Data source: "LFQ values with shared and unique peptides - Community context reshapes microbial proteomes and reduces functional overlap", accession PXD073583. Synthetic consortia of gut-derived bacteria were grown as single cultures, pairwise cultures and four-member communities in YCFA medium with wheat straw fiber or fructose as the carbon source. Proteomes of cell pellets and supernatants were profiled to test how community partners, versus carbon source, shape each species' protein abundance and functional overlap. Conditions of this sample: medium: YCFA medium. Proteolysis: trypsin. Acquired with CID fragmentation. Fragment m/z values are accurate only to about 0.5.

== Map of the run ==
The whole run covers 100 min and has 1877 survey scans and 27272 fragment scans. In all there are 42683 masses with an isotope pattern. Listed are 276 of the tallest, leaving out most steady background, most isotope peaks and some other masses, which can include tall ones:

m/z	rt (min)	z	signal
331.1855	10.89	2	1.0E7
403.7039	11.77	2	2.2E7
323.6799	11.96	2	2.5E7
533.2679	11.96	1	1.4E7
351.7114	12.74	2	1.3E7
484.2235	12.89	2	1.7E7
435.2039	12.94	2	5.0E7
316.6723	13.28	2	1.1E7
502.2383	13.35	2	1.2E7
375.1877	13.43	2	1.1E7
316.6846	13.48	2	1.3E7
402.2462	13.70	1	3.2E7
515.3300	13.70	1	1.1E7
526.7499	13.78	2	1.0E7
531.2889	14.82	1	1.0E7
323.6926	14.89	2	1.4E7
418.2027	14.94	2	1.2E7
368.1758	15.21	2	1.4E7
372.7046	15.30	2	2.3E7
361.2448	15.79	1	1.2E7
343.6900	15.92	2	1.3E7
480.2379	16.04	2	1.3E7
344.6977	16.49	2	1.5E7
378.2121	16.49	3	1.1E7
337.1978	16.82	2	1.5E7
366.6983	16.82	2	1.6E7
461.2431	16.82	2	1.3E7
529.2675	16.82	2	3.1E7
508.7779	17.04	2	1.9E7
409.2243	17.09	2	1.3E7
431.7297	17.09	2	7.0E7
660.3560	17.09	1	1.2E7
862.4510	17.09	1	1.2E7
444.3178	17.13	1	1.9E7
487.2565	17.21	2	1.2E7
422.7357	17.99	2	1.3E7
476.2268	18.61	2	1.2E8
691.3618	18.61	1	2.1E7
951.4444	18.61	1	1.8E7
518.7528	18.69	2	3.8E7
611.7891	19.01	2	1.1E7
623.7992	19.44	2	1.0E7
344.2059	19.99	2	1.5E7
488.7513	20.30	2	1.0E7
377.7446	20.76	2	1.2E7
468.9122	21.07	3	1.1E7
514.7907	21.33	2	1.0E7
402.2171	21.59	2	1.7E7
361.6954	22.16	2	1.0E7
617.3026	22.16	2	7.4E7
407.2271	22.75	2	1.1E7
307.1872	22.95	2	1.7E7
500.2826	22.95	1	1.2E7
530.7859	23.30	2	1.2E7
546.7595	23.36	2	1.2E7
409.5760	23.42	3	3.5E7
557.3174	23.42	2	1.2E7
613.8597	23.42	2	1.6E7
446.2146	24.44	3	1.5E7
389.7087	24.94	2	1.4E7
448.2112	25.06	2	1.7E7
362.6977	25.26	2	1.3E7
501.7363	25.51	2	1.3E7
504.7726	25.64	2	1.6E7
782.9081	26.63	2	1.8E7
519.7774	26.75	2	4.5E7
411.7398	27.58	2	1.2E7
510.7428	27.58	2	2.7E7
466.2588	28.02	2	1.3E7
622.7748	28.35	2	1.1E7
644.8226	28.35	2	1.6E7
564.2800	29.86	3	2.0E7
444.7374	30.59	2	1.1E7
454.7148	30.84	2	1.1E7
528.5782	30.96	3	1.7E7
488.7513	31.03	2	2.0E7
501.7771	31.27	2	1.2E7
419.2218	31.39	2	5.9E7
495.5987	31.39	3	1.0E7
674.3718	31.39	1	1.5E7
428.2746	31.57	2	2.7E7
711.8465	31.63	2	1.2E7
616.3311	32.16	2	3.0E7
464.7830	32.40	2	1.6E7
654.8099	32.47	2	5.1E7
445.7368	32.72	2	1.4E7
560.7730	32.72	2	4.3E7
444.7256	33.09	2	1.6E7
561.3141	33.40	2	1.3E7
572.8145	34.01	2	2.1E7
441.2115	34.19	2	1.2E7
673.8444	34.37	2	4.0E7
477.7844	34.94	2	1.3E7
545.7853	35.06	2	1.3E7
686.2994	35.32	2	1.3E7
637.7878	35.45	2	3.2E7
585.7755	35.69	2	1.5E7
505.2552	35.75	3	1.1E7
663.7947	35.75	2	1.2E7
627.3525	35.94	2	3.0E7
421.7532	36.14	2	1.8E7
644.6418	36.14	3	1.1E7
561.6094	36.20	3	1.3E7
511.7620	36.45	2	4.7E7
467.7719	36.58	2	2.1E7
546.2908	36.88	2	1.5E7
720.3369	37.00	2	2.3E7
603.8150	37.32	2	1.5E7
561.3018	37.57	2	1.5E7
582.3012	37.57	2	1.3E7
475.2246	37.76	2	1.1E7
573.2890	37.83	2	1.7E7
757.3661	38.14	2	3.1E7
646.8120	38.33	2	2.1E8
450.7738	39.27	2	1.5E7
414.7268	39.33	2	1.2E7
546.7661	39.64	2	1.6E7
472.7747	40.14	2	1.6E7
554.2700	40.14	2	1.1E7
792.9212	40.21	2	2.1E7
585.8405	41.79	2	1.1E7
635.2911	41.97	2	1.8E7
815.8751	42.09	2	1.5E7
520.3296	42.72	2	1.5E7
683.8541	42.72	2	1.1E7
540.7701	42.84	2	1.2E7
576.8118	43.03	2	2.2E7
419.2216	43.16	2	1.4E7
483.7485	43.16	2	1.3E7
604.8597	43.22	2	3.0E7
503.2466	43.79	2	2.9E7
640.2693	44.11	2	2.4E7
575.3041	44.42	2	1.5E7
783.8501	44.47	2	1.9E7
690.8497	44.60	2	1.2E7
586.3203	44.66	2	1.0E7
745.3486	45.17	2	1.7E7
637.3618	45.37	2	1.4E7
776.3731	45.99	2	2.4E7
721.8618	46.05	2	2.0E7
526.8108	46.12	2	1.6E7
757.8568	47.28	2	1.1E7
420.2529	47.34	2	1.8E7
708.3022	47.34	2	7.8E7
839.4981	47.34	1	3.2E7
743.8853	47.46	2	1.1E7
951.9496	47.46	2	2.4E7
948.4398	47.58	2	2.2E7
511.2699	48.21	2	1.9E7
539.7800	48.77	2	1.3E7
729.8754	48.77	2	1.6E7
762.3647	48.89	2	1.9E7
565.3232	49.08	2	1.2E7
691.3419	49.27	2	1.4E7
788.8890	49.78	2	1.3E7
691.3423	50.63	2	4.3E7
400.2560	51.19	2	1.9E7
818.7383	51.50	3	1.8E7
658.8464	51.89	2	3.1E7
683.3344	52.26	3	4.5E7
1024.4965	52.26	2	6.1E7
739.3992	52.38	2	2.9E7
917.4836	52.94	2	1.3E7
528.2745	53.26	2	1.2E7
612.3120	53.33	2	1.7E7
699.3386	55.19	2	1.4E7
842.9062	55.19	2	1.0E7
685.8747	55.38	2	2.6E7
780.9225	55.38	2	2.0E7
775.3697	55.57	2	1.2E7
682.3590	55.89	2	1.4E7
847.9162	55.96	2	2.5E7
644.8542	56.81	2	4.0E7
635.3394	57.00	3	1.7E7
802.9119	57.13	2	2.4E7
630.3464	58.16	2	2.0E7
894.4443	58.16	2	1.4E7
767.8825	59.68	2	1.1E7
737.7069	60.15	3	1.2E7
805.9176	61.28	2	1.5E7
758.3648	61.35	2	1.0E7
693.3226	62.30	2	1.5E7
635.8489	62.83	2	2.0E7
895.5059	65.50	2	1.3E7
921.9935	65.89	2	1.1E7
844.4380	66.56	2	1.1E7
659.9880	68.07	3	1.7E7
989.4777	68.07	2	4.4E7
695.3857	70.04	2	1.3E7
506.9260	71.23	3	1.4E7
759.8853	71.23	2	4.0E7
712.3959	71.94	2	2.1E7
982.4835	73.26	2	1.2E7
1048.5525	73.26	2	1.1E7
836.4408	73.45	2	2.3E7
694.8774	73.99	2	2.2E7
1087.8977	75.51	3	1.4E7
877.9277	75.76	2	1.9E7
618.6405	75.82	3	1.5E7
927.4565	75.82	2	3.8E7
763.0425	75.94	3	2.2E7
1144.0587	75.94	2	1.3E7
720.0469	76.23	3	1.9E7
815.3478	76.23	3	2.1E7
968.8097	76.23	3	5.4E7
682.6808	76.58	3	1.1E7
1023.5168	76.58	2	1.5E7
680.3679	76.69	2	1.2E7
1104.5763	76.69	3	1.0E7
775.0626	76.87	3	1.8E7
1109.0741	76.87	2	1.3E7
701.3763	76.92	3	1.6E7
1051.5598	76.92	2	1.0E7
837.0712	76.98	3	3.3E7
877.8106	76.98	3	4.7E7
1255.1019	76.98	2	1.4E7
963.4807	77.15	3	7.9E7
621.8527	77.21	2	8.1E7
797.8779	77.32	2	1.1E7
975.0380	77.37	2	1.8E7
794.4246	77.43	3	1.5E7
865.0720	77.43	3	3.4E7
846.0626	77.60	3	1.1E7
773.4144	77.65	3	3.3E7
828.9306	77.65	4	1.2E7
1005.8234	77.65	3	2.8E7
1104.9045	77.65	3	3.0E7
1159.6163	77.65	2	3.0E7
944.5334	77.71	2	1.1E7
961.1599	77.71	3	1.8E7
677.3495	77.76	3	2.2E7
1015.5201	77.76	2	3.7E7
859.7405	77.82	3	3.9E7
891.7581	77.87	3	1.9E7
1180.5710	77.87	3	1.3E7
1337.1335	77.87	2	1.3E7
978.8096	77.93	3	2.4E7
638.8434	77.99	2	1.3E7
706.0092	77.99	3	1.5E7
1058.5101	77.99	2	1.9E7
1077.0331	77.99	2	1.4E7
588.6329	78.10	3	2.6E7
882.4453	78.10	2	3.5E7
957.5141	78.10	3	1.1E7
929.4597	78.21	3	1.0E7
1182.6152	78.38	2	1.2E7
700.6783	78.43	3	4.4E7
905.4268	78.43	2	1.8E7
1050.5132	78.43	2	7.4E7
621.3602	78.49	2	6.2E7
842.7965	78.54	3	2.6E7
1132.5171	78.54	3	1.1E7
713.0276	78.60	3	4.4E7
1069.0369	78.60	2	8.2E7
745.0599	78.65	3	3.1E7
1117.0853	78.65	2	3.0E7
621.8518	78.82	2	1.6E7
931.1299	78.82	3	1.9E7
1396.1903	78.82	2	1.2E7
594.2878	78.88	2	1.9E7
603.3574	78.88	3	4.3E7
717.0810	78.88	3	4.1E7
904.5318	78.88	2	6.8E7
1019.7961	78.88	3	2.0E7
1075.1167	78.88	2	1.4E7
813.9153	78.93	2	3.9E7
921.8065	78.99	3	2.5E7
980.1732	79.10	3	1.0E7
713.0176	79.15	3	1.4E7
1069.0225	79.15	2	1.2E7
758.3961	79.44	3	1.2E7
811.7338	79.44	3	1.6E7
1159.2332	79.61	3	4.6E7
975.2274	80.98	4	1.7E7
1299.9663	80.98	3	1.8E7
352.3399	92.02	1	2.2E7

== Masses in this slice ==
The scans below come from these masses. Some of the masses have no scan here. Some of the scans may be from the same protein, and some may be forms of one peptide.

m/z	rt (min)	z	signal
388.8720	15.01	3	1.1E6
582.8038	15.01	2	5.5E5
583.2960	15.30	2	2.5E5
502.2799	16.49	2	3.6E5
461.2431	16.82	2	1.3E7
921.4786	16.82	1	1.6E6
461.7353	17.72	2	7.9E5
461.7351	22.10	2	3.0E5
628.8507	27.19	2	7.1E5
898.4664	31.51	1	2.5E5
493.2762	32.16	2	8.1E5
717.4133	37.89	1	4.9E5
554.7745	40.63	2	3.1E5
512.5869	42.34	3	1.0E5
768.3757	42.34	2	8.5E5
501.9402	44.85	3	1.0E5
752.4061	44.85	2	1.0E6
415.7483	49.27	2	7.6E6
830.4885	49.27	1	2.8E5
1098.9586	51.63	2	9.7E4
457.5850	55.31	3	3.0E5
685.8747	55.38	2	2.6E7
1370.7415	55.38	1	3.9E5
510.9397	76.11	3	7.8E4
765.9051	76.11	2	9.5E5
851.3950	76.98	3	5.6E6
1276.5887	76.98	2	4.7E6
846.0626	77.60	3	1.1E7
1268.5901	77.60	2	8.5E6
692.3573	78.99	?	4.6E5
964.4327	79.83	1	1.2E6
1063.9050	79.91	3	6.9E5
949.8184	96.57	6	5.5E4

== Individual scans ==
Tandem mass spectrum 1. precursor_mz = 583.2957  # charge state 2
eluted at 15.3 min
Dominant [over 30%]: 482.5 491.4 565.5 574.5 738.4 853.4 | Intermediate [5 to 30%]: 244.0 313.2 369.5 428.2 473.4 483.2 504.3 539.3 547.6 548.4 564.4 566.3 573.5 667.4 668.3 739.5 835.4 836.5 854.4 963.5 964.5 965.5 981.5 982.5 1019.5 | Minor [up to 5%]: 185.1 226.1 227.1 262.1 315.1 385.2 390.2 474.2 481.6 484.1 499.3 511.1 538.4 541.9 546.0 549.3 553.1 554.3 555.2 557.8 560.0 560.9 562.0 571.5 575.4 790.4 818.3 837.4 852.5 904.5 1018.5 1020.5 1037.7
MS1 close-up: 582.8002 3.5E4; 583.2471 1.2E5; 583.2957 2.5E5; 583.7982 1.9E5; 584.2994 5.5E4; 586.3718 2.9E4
Labelled peaks:
y2 262.1
y3 390.2
y4 504.3
y5 667.4
y6 738.4
y7 853.4
y8 981.5
y8^2 491.4
b2 185.1
b3 313.2
b4 428.2
b5 499.3
b8 904.5
b9 1019.5
y2-H2O 244.0
y7-H2O 835.4
y7-NH3 836.5
y8-H2O 963.5
y8-NH3 964.5
precursor-H2O^2 574.5
y5 isotope 668.3
y6 isotope 739.5
y7-NH3 isotope 837.4
y7 isotope 854.4
y8-NH3 isotope 965.5
y8 isotope 982.5
b9 isotope 1020.5
Peptide: AIQN[+0.9840]AYNKDK (very strong, 99%)

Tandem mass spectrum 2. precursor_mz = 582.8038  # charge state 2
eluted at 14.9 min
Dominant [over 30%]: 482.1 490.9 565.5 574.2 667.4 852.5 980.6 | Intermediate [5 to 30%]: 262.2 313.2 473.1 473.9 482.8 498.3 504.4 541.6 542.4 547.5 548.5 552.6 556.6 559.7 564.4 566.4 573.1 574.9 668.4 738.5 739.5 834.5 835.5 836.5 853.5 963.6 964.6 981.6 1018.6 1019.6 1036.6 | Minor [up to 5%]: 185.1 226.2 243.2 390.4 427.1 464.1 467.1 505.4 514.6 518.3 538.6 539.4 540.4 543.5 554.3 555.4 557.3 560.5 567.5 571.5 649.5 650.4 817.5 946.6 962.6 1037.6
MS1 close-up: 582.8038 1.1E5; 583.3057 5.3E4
Compared with scan 1, the neutral mass is about 0.98 Da lighter. Recurring here: scan 1's b2, b3, y2, y3, y4, y5, y6 and y8^2.
Labelled peaks:
y2 262.2
y3 390.4
y4 504.4
y5 667.4
y6 738.5
y7 852.5
y8 980.6
y8^2 490.9
y9^2 547.5
b2 185.1
b3 313.2
b5 498.3
b9 1018.6
y5-H2O 649.5
y7-H2O 834.5
y7-NH3 835.5
y8-H2O 962.6
y8-NH3 963.6
precursor-H2O^2 574.2
y4 isotope 505.4
y5 isotope 668.4
y6 isotope 739.5
y7-NH3 isotope 836.5
y7 isotope 853.5
y8-NH3 isotope 964.6
y8 isotope 981.6
b9 isotope 1019.6
Peptide: AIQNAYNKDK (very strong, 99%)

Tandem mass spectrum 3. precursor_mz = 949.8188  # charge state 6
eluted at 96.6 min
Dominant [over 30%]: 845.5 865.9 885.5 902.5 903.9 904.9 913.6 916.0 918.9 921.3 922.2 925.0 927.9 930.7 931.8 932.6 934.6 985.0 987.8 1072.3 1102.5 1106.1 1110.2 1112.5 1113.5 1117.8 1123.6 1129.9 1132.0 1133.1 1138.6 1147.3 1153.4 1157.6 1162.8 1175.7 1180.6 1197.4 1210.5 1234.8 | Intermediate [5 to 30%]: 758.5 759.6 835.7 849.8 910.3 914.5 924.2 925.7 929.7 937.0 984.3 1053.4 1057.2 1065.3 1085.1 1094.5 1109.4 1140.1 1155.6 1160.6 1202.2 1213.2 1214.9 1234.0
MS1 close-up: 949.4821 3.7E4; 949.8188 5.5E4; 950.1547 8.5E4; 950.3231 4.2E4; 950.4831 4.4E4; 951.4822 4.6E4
Labelled peaks: none
Peptide: unassigned

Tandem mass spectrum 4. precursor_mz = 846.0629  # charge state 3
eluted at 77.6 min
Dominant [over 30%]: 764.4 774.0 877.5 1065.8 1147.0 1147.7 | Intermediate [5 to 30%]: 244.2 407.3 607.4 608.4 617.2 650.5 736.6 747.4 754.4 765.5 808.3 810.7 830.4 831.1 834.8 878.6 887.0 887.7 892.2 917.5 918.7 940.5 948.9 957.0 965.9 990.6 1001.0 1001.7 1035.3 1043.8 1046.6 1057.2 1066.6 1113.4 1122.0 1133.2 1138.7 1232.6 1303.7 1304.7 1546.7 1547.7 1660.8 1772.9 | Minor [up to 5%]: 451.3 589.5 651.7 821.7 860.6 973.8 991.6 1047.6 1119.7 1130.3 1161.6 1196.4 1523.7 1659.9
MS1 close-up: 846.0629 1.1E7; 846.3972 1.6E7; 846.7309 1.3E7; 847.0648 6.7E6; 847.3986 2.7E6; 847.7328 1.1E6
Labelled peaks:
y2 244.2
y3 407.3
y5 650.5
y6 764.4
y7 877.5
y8 990.6
y9 1119.7
y14^2 810.7
y15^2 892.2
y16^2 965.9
y18^2 1043.8
y20^2 1122.0
b4 451.3
b6 607.4
b7 754.4
b8 917.5
b9 1046.6
b10 1161.6
b11 1232.6
b12 1303.7
b14 1546.7
b14^2 774.0
b15 1659.9
b15^2 830.4
b16 1772.9
b16^2 887.0
b18^2 1001.0
b19^2 1065.8
b20^2 1147.0
y6-NH3 747.4
y7-NH3 860.6
b6-H2O 589.5
b15-H2O^2 821.7
b6 isotope 608.4
y5 isotope 651.7
y6 isotope 765.5
y7 isotope 878.6
b8 isotope 918.7
y8 isotope 991.6
b9 isotope 1047.6
b14 isotope 1547.7
b15 isotope 1660.8
Peptide: MYGVGVFYEDAANELINNEYPK (very strong, 99%)

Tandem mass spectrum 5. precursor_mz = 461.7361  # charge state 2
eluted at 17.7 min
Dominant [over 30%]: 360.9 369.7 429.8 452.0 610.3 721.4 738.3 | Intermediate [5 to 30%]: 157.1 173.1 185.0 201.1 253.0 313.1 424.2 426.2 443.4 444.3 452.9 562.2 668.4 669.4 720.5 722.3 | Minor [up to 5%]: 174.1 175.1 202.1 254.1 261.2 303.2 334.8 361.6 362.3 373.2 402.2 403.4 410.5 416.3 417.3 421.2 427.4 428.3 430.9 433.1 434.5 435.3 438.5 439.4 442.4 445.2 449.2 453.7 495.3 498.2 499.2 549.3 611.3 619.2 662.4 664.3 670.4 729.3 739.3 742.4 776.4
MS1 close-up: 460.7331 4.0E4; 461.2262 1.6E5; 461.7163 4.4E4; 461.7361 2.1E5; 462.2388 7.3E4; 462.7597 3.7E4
Against scan 1, the neutral mass is about 243.12 Da lighter. Shared peaks include scan 1's b2, b3 and b5. Shifted by that mass: scan 1's b9 to 776.4 (b7 here), y4 to 261.2 (y2 here), y5 to 424.2 (y3 here), y6 to 495.3 (y4 here), y7 to 610.3 (y5 here).
Labelled peaks:
y2 261.2
y3 424.2
y4 495.3
y5 610.3
y6 738.3
y6^2 369.7
y7^2 426.2
b2 185.0
b3 313.1
b5 499.2
b6 662.4
b7 776.4
a2 157.1
y5 isotope 611.3
y6 isotope 739.3
Peptide: AIQN[+0.9840]AYNK (very strong, 99%)

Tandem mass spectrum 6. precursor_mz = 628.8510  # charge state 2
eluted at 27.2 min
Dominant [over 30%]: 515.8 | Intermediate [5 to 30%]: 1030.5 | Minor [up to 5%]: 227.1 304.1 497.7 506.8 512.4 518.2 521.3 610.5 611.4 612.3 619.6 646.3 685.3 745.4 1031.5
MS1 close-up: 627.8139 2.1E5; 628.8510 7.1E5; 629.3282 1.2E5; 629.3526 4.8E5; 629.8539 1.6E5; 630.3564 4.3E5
Labelled peaks:
y5 518.2
y6 646.3
y10 1030.5
y10^2 515.8
b6 611.4
y10-H2O^2 506.8
b6 isotope 612.3
y10 isotope 1031.5
Peptide: IIPSTVQGANTR (strong, 90%)

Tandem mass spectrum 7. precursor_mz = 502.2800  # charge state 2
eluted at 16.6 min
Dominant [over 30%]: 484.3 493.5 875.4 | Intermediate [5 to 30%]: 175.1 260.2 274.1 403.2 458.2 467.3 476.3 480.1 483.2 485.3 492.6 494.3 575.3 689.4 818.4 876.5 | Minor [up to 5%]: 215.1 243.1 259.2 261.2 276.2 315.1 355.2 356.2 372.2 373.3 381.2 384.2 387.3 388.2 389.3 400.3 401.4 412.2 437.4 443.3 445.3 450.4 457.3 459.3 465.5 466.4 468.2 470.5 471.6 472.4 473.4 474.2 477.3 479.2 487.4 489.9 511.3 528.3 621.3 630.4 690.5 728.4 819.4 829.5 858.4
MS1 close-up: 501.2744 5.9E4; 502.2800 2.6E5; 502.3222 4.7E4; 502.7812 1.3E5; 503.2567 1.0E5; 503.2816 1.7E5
Labelled peaks:
y1 175.1
y2 276.2
y3 389.3
y4 476.3
y5 575.3
y6 689.4
y7 818.4
y8 875.4
b3 315.1
b5 528.3
b7 728.4
b8 829.5
y3-NH3 372.2
y4-H2O 458.2
b4-NH3 412.2
b5-NH3 511.3
precursor-H2O^2 493.5
y4 isotope 477.3
y6 isotope 690.5
y7 isotope 819.4
y8 isotope 876.5
Peptide: KGENVSITR (very strong, 99%)

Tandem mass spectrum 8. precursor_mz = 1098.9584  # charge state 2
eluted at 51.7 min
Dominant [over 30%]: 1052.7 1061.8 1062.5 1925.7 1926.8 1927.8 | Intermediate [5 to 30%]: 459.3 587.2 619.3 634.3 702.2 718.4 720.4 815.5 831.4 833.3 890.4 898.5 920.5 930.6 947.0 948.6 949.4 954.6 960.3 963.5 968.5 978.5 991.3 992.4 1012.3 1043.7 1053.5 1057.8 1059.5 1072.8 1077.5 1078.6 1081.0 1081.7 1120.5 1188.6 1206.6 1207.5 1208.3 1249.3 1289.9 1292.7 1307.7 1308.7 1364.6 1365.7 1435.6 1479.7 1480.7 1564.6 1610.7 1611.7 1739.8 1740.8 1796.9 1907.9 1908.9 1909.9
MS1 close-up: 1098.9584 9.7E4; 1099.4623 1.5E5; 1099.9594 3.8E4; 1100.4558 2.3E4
Labelled peaks:
y6 587.2
y7 718.4
y9 890.4
y10 991.3
y11 1120.5
y12 1249.3
y14 1435.6
b5 634.3
b8 948.6
b9 1077.5
b10 1206.6
b11 1307.7
b13 1479.7
b14 1610.7
b15 1739.8
b16 1796.9
b17 1925.7
b17^2 963.5
b18^2 1012.3
b19^2 1061.8
b7-H2O 815.5
b8-H2O 930.6
b9-H2O 1059.5
b10-H2O 1188.6
b17-H2O 1907.9
b19-H2O^2 1052.7
y8 or b7 833.3
y13 or b12 1364.6
b8 isotope 949.4
y10 isotope 992.4
b9 isotope 1078.6
b10 isotope 1207.5
b11 isotope 1308.7
b13 isotope 1480.7
b14 isotope 1611.7
b15 isotope 1740.8
b17-H2O isotope 1908.9
b17 isotope 1926.8
Peptide: EVEFEKADEETGDMEGEPVG (very strong, 99%)

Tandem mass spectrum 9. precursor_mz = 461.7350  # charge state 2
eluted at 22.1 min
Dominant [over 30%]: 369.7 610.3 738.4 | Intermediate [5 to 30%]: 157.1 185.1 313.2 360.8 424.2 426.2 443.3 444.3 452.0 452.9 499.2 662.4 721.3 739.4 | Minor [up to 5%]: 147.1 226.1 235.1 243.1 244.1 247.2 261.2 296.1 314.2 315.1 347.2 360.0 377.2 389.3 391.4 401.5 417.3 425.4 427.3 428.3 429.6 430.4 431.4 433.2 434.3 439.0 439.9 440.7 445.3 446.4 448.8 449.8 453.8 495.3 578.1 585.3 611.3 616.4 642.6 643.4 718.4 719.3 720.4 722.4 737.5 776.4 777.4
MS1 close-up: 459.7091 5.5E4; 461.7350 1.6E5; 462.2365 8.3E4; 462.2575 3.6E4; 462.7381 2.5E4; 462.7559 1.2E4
The same precursor as scan 5, but 4 min later. Shared peaks include that scan's b7, y2, y3, y4, y5, y6, y6^2 and y7^2.
Labelled peaks:
y2 261.2
y3 424.2
y4 495.3
y5 610.3
y6 738.4
y6^2 369.7
y7^2 426.2
b2 185.1
b3 313.2
b4 428.3
b5 499.2
b6 662.4
b7 776.4
y2-NH3 244.1
y6-NH3 721.3
a2 157.1
precursor-H2O^2 452.9
y3 isotope 425.4
y5 isotope 611.3
y6-NH3 isotope 722.4
y6 isotope 739.4
Peptide: AIQN[+0.9840]AYNK (very strong, 99%)

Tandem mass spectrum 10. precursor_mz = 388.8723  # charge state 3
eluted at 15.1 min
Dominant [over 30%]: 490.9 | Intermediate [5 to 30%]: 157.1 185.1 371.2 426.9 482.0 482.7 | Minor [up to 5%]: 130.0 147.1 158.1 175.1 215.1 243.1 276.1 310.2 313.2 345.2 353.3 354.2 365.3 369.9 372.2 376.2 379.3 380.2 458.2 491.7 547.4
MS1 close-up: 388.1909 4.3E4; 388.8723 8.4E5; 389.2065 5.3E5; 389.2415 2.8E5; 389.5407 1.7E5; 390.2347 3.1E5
Same neutral mass as scan 2, in a different charge state and at about the same time. Shared peaks include that scan's b2, y8^2 and y9^2.
Labelled peaks:
y1 147.1
y7^2 426.9
y8^2 490.9
y9^2 547.4
b2 185.1
b7-H2O^2 379.3
a2 157.1
y8-H2O^2 or y8-NH3^2 482.0
Peptide: AIQNAYNKDK (very strong, 98%)

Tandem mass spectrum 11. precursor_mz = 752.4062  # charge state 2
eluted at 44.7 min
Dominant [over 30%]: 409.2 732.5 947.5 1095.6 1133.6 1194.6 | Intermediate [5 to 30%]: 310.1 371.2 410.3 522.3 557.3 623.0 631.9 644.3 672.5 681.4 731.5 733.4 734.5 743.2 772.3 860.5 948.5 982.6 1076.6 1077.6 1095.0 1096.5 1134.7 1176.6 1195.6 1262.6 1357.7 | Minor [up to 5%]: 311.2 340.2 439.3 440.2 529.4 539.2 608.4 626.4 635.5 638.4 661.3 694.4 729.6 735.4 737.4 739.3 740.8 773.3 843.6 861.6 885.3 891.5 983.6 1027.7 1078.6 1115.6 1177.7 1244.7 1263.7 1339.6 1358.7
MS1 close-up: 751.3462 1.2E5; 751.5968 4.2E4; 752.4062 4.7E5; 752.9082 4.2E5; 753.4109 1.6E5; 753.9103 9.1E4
Labelled peaks:
y2 310.1
y3 409.2
y4 522.3
y5 635.5
y6 732.5
y7 860.5
y8 947.5
y9 1076.6
y10 1133.6
y11 1262.6
y11^2 631.9
y12^2 681.4
b4 371.2
b6 557.3
b7 644.3
b8 772.3
b10 982.6
b11 1095.6
b12 1194.6
b13 1357.7
y10-H2O 1115.6
y11-H2O 1244.7
b6-H2O 539.2
b7-H2O 626.4
b11-H2O 1077.6
b12-H2O 1176.6
b13-H2O 1339.6
a6 529.4
precursor-H2O^2 743.2
y6 isotope 733.4
b8 isotope 773.3
y7 isotope 861.6
y8 isotope 948.5
b10 isotope 983.6
b11 isotope 1096.5
y10 isotope 1134.7
b12 isotope 1195.6
y11 isotope 1263.7
b13 isotope 1358.7
Peptide: AAVEGESQPLLVYK (very strong, 99%)

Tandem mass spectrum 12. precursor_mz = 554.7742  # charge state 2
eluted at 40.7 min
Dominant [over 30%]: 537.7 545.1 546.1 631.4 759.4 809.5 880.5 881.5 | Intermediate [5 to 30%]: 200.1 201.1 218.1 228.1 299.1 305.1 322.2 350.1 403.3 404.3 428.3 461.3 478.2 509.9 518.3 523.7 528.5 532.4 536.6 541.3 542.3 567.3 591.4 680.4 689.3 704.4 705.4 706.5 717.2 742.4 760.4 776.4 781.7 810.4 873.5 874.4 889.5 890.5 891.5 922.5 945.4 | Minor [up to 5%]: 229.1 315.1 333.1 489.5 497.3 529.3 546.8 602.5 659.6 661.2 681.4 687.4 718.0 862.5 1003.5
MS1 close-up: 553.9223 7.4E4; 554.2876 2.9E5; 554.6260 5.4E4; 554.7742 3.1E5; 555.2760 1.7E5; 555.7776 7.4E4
Labelled peaks:
y2 218.1
y4 403.3
y5 518.3
y6 631.4
y7 759.4
y8 922.5
b2 350.1
b3 478.2
b4 591.4
b7 891.5
y2-H2O 200.1
y7-NH3 742.4
b2-NH3 333.1
b3-NH3 461.3
b5-NH3 689.3
b7-H2O 873.5
b7-NH3 874.4
b8-NH3 945.4
a2 322.2
precursor-H2O^2 546.1
y7 isotope 760.4
Peptide: WYQLDNAAK (very strong, 99%)

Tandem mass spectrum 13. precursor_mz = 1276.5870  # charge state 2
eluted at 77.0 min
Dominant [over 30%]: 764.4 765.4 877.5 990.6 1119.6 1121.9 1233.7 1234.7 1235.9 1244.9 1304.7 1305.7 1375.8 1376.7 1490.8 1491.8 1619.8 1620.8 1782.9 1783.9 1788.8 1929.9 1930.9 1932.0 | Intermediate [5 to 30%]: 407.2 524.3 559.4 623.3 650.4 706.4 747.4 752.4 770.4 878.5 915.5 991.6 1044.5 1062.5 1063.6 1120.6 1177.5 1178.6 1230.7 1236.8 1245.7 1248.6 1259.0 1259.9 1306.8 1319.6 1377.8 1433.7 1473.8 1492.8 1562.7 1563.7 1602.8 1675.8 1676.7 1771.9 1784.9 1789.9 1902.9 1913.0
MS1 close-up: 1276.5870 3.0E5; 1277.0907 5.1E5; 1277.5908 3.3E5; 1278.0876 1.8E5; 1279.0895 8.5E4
Compared with scan 4, the neutral mass is about 15.99 Da heavier. Recurring here: scan 4's y3, y5, y6, y7, y8, y9 and y20^2. Shifted by that mass: scan 4's b6 to 623.3, b7 to 770.4, b9 to 1062.5, b10 to 1177.5, b11 to 1248.6.
Labelled peaks:
y3 407.2
y5 650.4
y6 764.4
y7 877.5
y8 990.6
y9 1119.6
y10 1233.7
y11 1304.7
y12 1375.8
y13 1490.8
y14 1619.8
y15 1782.9
y16 1929.9
y20^2 1121.9
b5 524.3
b6 623.3
b7 770.4
b9 1062.5
b10 1177.5
b11 1248.6
b12 1319.6
b13 1433.7
b14 1562.7
b15 1675.8
b16 1788.8
b17 1902.9
y6-NH3 747.4
y13-NH3 1473.8
y14-NH3 1602.8
y16-NH3 1913.0
b7-H2O 752.4
b8-H2O 915.5
b9-H2O 1044.5
b11-H2O 1230.7
b16-NH3 1771.9
y6 isotope 765.4
y7 isotope 878.5
y8 isotope 991.6
b9 isotope 1063.6
y9 isotope 1120.6
b10 isotope 1178.6
y10 isotope 1234.7
y11 isotope 1305.7
y12 isotope 1376.7
y13 isotope 1491.8
b14 isotope 1563.7
y14 isotope 1620.8
b15 isotope 1676.7
y15 isotope 1783.9
b16 isotope 1789.9
y16 isotope 1930.9
Peptide: M[+15.9949]YGVGVFYEDAANELINNEYPK (very strong, 99%)

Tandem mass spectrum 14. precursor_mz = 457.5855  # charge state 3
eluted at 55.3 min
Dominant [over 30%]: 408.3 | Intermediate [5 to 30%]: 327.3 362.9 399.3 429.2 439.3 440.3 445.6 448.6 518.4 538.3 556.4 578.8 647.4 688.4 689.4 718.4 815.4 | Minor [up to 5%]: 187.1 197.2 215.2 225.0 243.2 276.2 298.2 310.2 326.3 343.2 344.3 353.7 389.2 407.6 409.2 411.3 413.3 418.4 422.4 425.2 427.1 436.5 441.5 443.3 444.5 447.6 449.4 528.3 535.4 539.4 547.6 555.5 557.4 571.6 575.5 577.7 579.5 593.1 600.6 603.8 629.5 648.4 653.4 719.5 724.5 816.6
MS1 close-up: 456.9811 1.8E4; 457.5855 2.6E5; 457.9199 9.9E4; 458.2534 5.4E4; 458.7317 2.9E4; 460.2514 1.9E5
Labelled peaks:
y3 389.2
y4 518.4
y5 647.4
y6 718.4
y7 815.4
y7^2 408.3
y10^2 578.8
b2 215.2
b5 556.4
b6 653.4
b6^2 327.3
b7 724.5
b2-H2O 197.2
b4-H2O 439.3
b5-H2O 538.3
b5-H2O isotope 539.4
b5 isotope 557.4
y5 isotope 648.4
y6 isotope 719.5
y7 isotope 816.6
Peptide: LTIEVPAEELEK (very strong, 99%)

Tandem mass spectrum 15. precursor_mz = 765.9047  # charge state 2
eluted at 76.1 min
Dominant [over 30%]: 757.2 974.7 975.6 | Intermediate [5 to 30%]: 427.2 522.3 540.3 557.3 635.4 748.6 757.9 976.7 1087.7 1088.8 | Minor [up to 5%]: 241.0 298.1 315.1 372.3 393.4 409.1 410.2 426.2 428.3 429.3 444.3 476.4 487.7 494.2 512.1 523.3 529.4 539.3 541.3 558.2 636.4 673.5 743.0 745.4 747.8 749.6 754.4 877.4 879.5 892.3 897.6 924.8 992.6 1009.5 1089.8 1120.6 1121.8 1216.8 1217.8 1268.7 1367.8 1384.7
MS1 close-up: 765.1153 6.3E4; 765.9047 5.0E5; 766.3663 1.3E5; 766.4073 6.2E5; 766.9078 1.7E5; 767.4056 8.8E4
Labelled peaks:
y4 522.3
y5 635.4
y6 748.6
y8 974.7
y9 1087.7
y10 1216.8
b5 557.3
b3-NH3 298.1
b4-H2O 426.2
b4-NH3 427.2
b5-H2O 539.3
b5-NH3 540.3
precursor-H2O^2 757.2
b4-NH3 isotope 428.3
y4 isotope 523.3
b5-NH3 isotope 541.3
b5 isotope 558.2
y6 isotope 749.6
y8 isotope 975.6
y9 isotope 1088.8
y10 isotope 1217.8
Peptide: QGEELPEIIEFVK (very strong, 99%)

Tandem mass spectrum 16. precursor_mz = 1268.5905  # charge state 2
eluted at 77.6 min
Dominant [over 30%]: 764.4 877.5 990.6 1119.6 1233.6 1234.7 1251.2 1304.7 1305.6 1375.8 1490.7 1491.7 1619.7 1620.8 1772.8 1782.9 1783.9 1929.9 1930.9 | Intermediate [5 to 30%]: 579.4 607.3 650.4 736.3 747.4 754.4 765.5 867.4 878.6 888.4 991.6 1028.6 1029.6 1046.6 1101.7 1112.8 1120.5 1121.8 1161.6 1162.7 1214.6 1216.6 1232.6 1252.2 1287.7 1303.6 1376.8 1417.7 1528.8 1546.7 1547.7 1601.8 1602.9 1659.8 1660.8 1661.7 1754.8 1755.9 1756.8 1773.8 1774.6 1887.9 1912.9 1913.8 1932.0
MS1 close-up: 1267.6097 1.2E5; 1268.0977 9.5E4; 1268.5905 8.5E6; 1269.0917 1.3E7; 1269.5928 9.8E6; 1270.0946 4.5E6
The same neutral mass as scan 4, in a different charge state and at about the same time. Recurring here: scan 4's b15, b16, y5, y6, y7, y8, y9 and y20^2.
Labelled peaks:
y5 650.4
y6 764.4
y7 877.5
y8 990.6
y9 1119.6
y10 1233.6
y11 1304.7
y12 1375.8
y13 1490.7
y14 1619.7
y15 1782.9
y16 1929.9
y20^2 1121.8
b6 607.3
b7 754.4
b9 1046.6
b10 1161.6
b11 1232.6
b12 1303.6
b13 1417.7
b14 1546.7
b15 1659.8
b16 1772.8
y6-NH3 747.4
y9-H2O 1101.7
y10-NH3 1216.6
y11-NH3 1287.7
y14-H2O 1601.8
y16-NH3 1912.9
b7-H2O 736.3
b9-H2O 1028.6
b11-H2O 1214.6
b14-H2O 1528.8
b16-H2O 1754.8
a6 579.4
y6 isotope 765.5
y7 isotope 878.6
y8 isotope 991.6
y9 isotope 1120.5
b10 isotope 1162.7
y10 isotope 1234.7
y11 isotope 1305.6
y12 isotope 1376.8
y13 isotope 1491.7
b14 isotope 1547.7
y14-H2O isotope 1602.9
y14 isotope 1620.8
b15 isotope 1660.8
b16-H2O isotope 1755.9
b16 isotope 1773.8
y15 isotope 1783.9
y16-NH3 isotope 1913.8
y16 isotope 1930.9
Peptide: MYGVGVFYEDAANELINNEYPK (very strong, 99%)

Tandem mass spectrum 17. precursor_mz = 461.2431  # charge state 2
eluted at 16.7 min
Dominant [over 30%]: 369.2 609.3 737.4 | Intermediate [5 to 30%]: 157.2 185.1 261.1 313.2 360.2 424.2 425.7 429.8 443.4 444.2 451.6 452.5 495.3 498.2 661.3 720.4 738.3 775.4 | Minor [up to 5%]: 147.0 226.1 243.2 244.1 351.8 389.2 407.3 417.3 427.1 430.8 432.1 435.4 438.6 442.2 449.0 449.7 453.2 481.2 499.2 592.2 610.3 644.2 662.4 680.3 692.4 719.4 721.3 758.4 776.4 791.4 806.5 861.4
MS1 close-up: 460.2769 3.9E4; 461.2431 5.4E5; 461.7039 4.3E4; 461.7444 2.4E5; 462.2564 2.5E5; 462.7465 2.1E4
Relative to scan 9, the neutral mass is about 0.98 Da lighter. The peaks in common include that scan's b2, b3, y2, y3, y4 and y6^2.
Labelled peaks:
y2 261.1
y3 424.2
y4 495.3
y5 609.3
y6 737.4
y6^2 369.2
y7^2 425.7
b2 185.1
b3 313.2
b4 427.1
b5 498.2
b6 661.3
b7 775.4
y2-NH3 244.1
y3-NH3 407.3
y6-H2O 719.4
y6-NH3 720.4
b5-NH3 481.2
b6-NH3 644.2
b7-NH3 758.4
a2 157.2
precursor-H2O^2 452.5
b5 isotope 499.2
y5 isotope 610.3
b6 isotope 662.4
y6-NH3 isotope 721.3
y6 isotope 738.3
Peptide: AIQNAYNK (very strong, 99%)

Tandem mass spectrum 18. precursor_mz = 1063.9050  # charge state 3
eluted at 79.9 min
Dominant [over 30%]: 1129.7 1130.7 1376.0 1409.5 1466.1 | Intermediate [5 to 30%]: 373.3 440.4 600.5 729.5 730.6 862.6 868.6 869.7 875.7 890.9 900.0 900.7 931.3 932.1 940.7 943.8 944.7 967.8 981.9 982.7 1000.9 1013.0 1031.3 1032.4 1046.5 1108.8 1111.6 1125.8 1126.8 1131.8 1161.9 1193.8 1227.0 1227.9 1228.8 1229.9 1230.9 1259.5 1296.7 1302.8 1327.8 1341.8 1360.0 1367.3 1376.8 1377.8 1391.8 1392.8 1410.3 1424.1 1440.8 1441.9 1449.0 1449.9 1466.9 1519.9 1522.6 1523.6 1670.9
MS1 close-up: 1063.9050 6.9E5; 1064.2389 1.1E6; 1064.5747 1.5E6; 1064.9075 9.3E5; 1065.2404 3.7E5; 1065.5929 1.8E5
Labelled peaks:
y3 373.3
y5 600.5
y6 729.5
y8 943.8
y10 1129.7
y11 1228.8
y12 1391.8
y13 1449.0
y14 1519.9
y16^2 875.7
y22^2 1161.9
y26^2 1376.0
b4 440.4
b8 868.6
b11 1125.8
b13 1327.8
b14 1440.8
b16 1670.9
b18^2 900.0
b19^2 981.9
b20^2 1031.3
b27^2 1409.5
b28^2 1466.1
b29^2 1522.6
y10-H2O 1111.6
b11-NH3 1108.8
b17-H2O^2 862.6
y6 isotope 730.6
b8 isotope 869.7
y8 isotope 944.7
b11 isotope 1126.8
y10 isotope 1130.7
y11 isotope 1229.9
y12 isotope 1392.8
b14 isotope 1441.9
y13 isotope 1449.9
Peptide: IINVPFAIADATTLTEAGYVGEDVENILLK (strong, 90%); or LLNVPFAIADATTLTEAGYVGEDVENILLK (very weak, 5%)
The sequence fits with Ile and with Leu.

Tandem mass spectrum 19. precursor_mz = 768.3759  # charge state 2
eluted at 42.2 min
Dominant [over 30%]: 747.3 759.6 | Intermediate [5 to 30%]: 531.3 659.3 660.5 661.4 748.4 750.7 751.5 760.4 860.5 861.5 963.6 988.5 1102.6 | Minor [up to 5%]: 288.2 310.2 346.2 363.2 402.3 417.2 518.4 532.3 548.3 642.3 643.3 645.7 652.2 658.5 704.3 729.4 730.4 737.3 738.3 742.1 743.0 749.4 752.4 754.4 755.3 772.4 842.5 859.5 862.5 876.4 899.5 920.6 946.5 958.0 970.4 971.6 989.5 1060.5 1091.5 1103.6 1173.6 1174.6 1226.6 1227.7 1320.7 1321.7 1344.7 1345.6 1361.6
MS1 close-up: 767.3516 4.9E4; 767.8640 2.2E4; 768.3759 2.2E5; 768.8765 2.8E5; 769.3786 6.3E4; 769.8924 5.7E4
Labelled peaks:
y2 288.2
y3 402.3
y4 531.3
y5 660.5
y6 747.3
y7 860.5
y8 988.5
y9 1102.6
y10 1173.6
y11 1320.7
b5 548.3
b8 876.4
y5-H2O 642.3
y6-H2O 729.4
b4-NH3 417.2
b6-NH3 659.3
b12-NH3 1344.7
precursor-H2O^2 759.6
y4 isotope 532.3
y5 isotope 661.4
y6 isotope 748.4
y7 isotope 861.5
y8 isotope 989.5
y9 isotope 1103.6
y10 isotope 1174.6
y11 isotope 1321.7
b12-NH3 isotope 1345.6
Peptide: QSFANQLSEENIR (very strong, 99%)

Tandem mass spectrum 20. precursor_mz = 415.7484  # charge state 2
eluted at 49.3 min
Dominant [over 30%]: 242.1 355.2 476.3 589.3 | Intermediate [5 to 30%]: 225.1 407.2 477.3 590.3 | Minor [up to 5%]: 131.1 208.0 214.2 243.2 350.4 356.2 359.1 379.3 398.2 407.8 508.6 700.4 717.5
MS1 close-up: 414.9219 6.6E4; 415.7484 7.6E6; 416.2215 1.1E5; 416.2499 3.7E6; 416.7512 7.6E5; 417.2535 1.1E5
Labelled peaks:
y3 379.3
y4 476.3
y5 589.3
y6 717.5
y6^2 359.1
b2 242.1
b3 355.2
b2-NH3 225.1
a2 214.2
b3 isotope 356.2
y4 isotope 477.3
y5 isotope 590.3
Peptide: IQLPGFR (very strong, 99%)

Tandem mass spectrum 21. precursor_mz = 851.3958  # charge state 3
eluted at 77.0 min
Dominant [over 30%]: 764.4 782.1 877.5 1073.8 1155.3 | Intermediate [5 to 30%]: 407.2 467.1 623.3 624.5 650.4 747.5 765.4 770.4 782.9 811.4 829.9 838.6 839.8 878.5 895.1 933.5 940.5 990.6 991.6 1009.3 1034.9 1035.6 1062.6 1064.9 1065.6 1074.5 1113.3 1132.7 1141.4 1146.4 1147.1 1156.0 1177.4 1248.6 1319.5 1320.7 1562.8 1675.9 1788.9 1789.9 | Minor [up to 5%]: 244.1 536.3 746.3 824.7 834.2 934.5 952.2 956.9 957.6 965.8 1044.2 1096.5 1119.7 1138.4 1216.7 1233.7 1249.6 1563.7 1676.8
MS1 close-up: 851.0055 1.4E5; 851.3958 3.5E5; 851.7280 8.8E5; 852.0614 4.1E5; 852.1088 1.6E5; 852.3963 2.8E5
The same neutral mass as scan 13, in a different charge state and at about the same time. Shared peaks include that scan's b16, y3, y5, y6, y7, y8, y9 and y10.
Labelled peaks:
y2 244.1
y3 407.2
y4 536.3
y5 650.4
y6 764.4
y7 877.5
y8 990.6
y9 1119.7
y10 1233.7
y16^2 965.8
b6 623.3
b7 770.4
b8 933.5
b9 1062.6
b10 1177.4
b11 1248.6
b12 1319.5
b14 1562.8
b14^2 782.1
b15 1675.9
b15^2 838.6
b16 1788.9
b16^2 895.1
b17^2 952.2
b18^2 1009.3
b19^2 1073.8
b20^2 1155.3
y10-NH3 1216.7
b19-H2O^2 1064.9
b20-H2O^2 1146.4
y6 isotope 765.4
y7 isotope 878.5
b8 isotope 934.5
y8 isotope 991.6
b11 isotope 1249.6
b12 isotope 1320.7
b14 isotope 1563.7
b15 isotope 1676.8
b16 isotope 1789.9
Peptide: M[+15.9949]YGVGVFYEDAANELINNEYPK (very strong, 99%)

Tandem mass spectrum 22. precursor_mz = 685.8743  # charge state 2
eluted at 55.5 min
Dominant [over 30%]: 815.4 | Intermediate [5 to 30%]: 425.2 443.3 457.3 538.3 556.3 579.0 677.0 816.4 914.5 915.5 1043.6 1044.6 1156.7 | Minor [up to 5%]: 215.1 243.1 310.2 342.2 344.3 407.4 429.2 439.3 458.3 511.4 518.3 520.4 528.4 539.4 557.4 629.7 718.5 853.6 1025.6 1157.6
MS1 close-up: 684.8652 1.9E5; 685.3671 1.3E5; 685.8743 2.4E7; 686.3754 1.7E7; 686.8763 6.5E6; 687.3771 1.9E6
Same neutral mass as scan 14, at another charge and at about the same time. The peaks in common include that scan's b2, b5, y4, y7 and y10^2.
Labelled peaks:
y4 518.3
y7 815.4
y8 914.5
y9 1043.6
y10 1156.7
y10^2 579.0
b2 215.1
b4 457.3
b5 556.3
b3-H2O 310.2
b4-H2O 439.3
b5-H2O 538.3
a5 528.4
precursor-H2O^2 677.0
b4 isotope 458.3
b5 isotope 557.4
y7 isotope 816.4
y8 isotope 915.5
y9 isotope 1044.6
y10 isotope 1157.6
Peptide: LTIEVPAEELEK (very strong, 99%)

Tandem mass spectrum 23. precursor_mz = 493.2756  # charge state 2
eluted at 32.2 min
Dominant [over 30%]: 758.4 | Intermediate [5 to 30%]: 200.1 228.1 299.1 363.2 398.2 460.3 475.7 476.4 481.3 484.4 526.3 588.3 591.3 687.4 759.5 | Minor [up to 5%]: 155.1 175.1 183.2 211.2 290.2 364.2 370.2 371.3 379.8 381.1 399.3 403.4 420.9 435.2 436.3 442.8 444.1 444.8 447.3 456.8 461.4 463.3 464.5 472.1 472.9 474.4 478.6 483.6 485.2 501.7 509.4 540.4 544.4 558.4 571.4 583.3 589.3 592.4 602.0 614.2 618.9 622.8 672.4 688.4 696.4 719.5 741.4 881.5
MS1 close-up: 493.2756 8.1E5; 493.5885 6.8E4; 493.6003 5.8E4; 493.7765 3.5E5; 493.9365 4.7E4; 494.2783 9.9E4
Labelled peaks:
y2 290.2
y4 460.3
y5 588.3
y6 687.4
y7 758.4
y7^2 379.8
b2 228.1
b3 299.1
b4 398.2
b5 526.3
b7 696.4
a2 200.1
precursor-H2O^2 484.4
b4 isotope 399.3
y4 isotope 461.4
y5 isotope 589.3
y6 isotope 688.4
y7 isotope 759.5
Peptide: NIAVQGIDR (very strong, 99%)

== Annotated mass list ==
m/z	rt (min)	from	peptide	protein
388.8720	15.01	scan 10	AIQNAYNKDK	tig
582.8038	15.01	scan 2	AIQNAYNKDK	tig
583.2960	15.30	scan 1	AIQN[+0.9840]AYNKDK	tig
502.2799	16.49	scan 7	KGENVSITR	clpX
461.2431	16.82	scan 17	AIQNAYNK	tig
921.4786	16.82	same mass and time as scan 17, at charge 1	AIQNAYNK	tig
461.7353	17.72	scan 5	AIQN[+0.9840]AYNK	tig
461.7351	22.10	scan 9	AIQN[+0.9840]AYNK	tig
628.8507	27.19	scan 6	IIPSTVQGANTR	Alcohol acetyltransferase (A0A1M5X2P6)
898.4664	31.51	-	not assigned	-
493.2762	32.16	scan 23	NIAVQGIDR	Alcohol acetyltransferase (A0A1M5X2P6)
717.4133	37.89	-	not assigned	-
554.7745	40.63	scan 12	WYQLDNAAK	Alcohol acetyltransferase (A0A1M5X2P6)
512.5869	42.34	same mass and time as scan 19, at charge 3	QSFANQLSEENIR	Alcohol acetyltransferase (A0A1M5X2P6)
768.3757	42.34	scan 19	QSFANQLSEENIR	Alcohol acetyltransferase (A0A1M5X2P6)
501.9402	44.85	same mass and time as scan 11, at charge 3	AAVEGESQPLLVYK	clpX
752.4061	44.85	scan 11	AAVEGESQPLLVYK	clpX
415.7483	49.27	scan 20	IQLPGFR	tig
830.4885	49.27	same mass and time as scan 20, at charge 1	IQLPGFR	tig
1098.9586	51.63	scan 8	EVEFEKADEETGDMEGEPVG	Alcohol acetyltransferase (A0A1M5X2P6)
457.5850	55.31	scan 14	LTIEVPAEELEK	tig
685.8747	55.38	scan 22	LTIEVPAEELEK	tig
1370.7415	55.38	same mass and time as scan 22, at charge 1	LTIEVPAEELEK	tig
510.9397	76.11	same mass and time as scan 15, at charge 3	QGEELPEIIEFVK	Alcohol acetyltransferase (A0A1M5X2P6)
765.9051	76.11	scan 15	QGEELPEIIEFVK	Alcohol acetyltransferase (A0A1M5X2P6)
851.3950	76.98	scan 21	M[+15.9949]YGVGVFYEDAANELINNEYPK	tig
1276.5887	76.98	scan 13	M[+15.9949]YGVGVFYEDAANELINNEYPK	tig
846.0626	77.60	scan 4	MYGVGVFYEDAANELINNEYPK	tig
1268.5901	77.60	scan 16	MYGVGVFYEDAANELINNEYPK	tig
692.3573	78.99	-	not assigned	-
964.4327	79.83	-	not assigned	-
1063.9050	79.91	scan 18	IINVPFAIADATTLTEAGYVGEDVENILLK	clpX
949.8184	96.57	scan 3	not assigned	-

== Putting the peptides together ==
- Scans 1, 2, 4, 5, 9, 10, 13, 14, 16, 17, 20, 21 and 22: 5 peptides of Trigger factor (tig, A0A1M6FL79, Butyrivibrio fibrisolvens). These scans cover residues 15-36, 39-45 and 57-78 of its 488 residues.
- Scans 6, 8, 12, 15, 19 and 23: 6 peptides of Alcohol acetyltransferase (SAMN02745229_01248, A0A1M5X2P6, Butyrivibrio fibrisolvens). These scans cover residues 8-28, 279-304, 328-336 and 437-456 of its 464 residues.
- Scans 7, 11 and 18: 3 peptides of ATP-dependent Clp protease ATP-binding subunit ClpX (clpX, A0A1M6FKZ0, Butyrivibrio fibrisolvens). These scans cover residues 135-164, 192-200 and 399-412 of its 421 residues.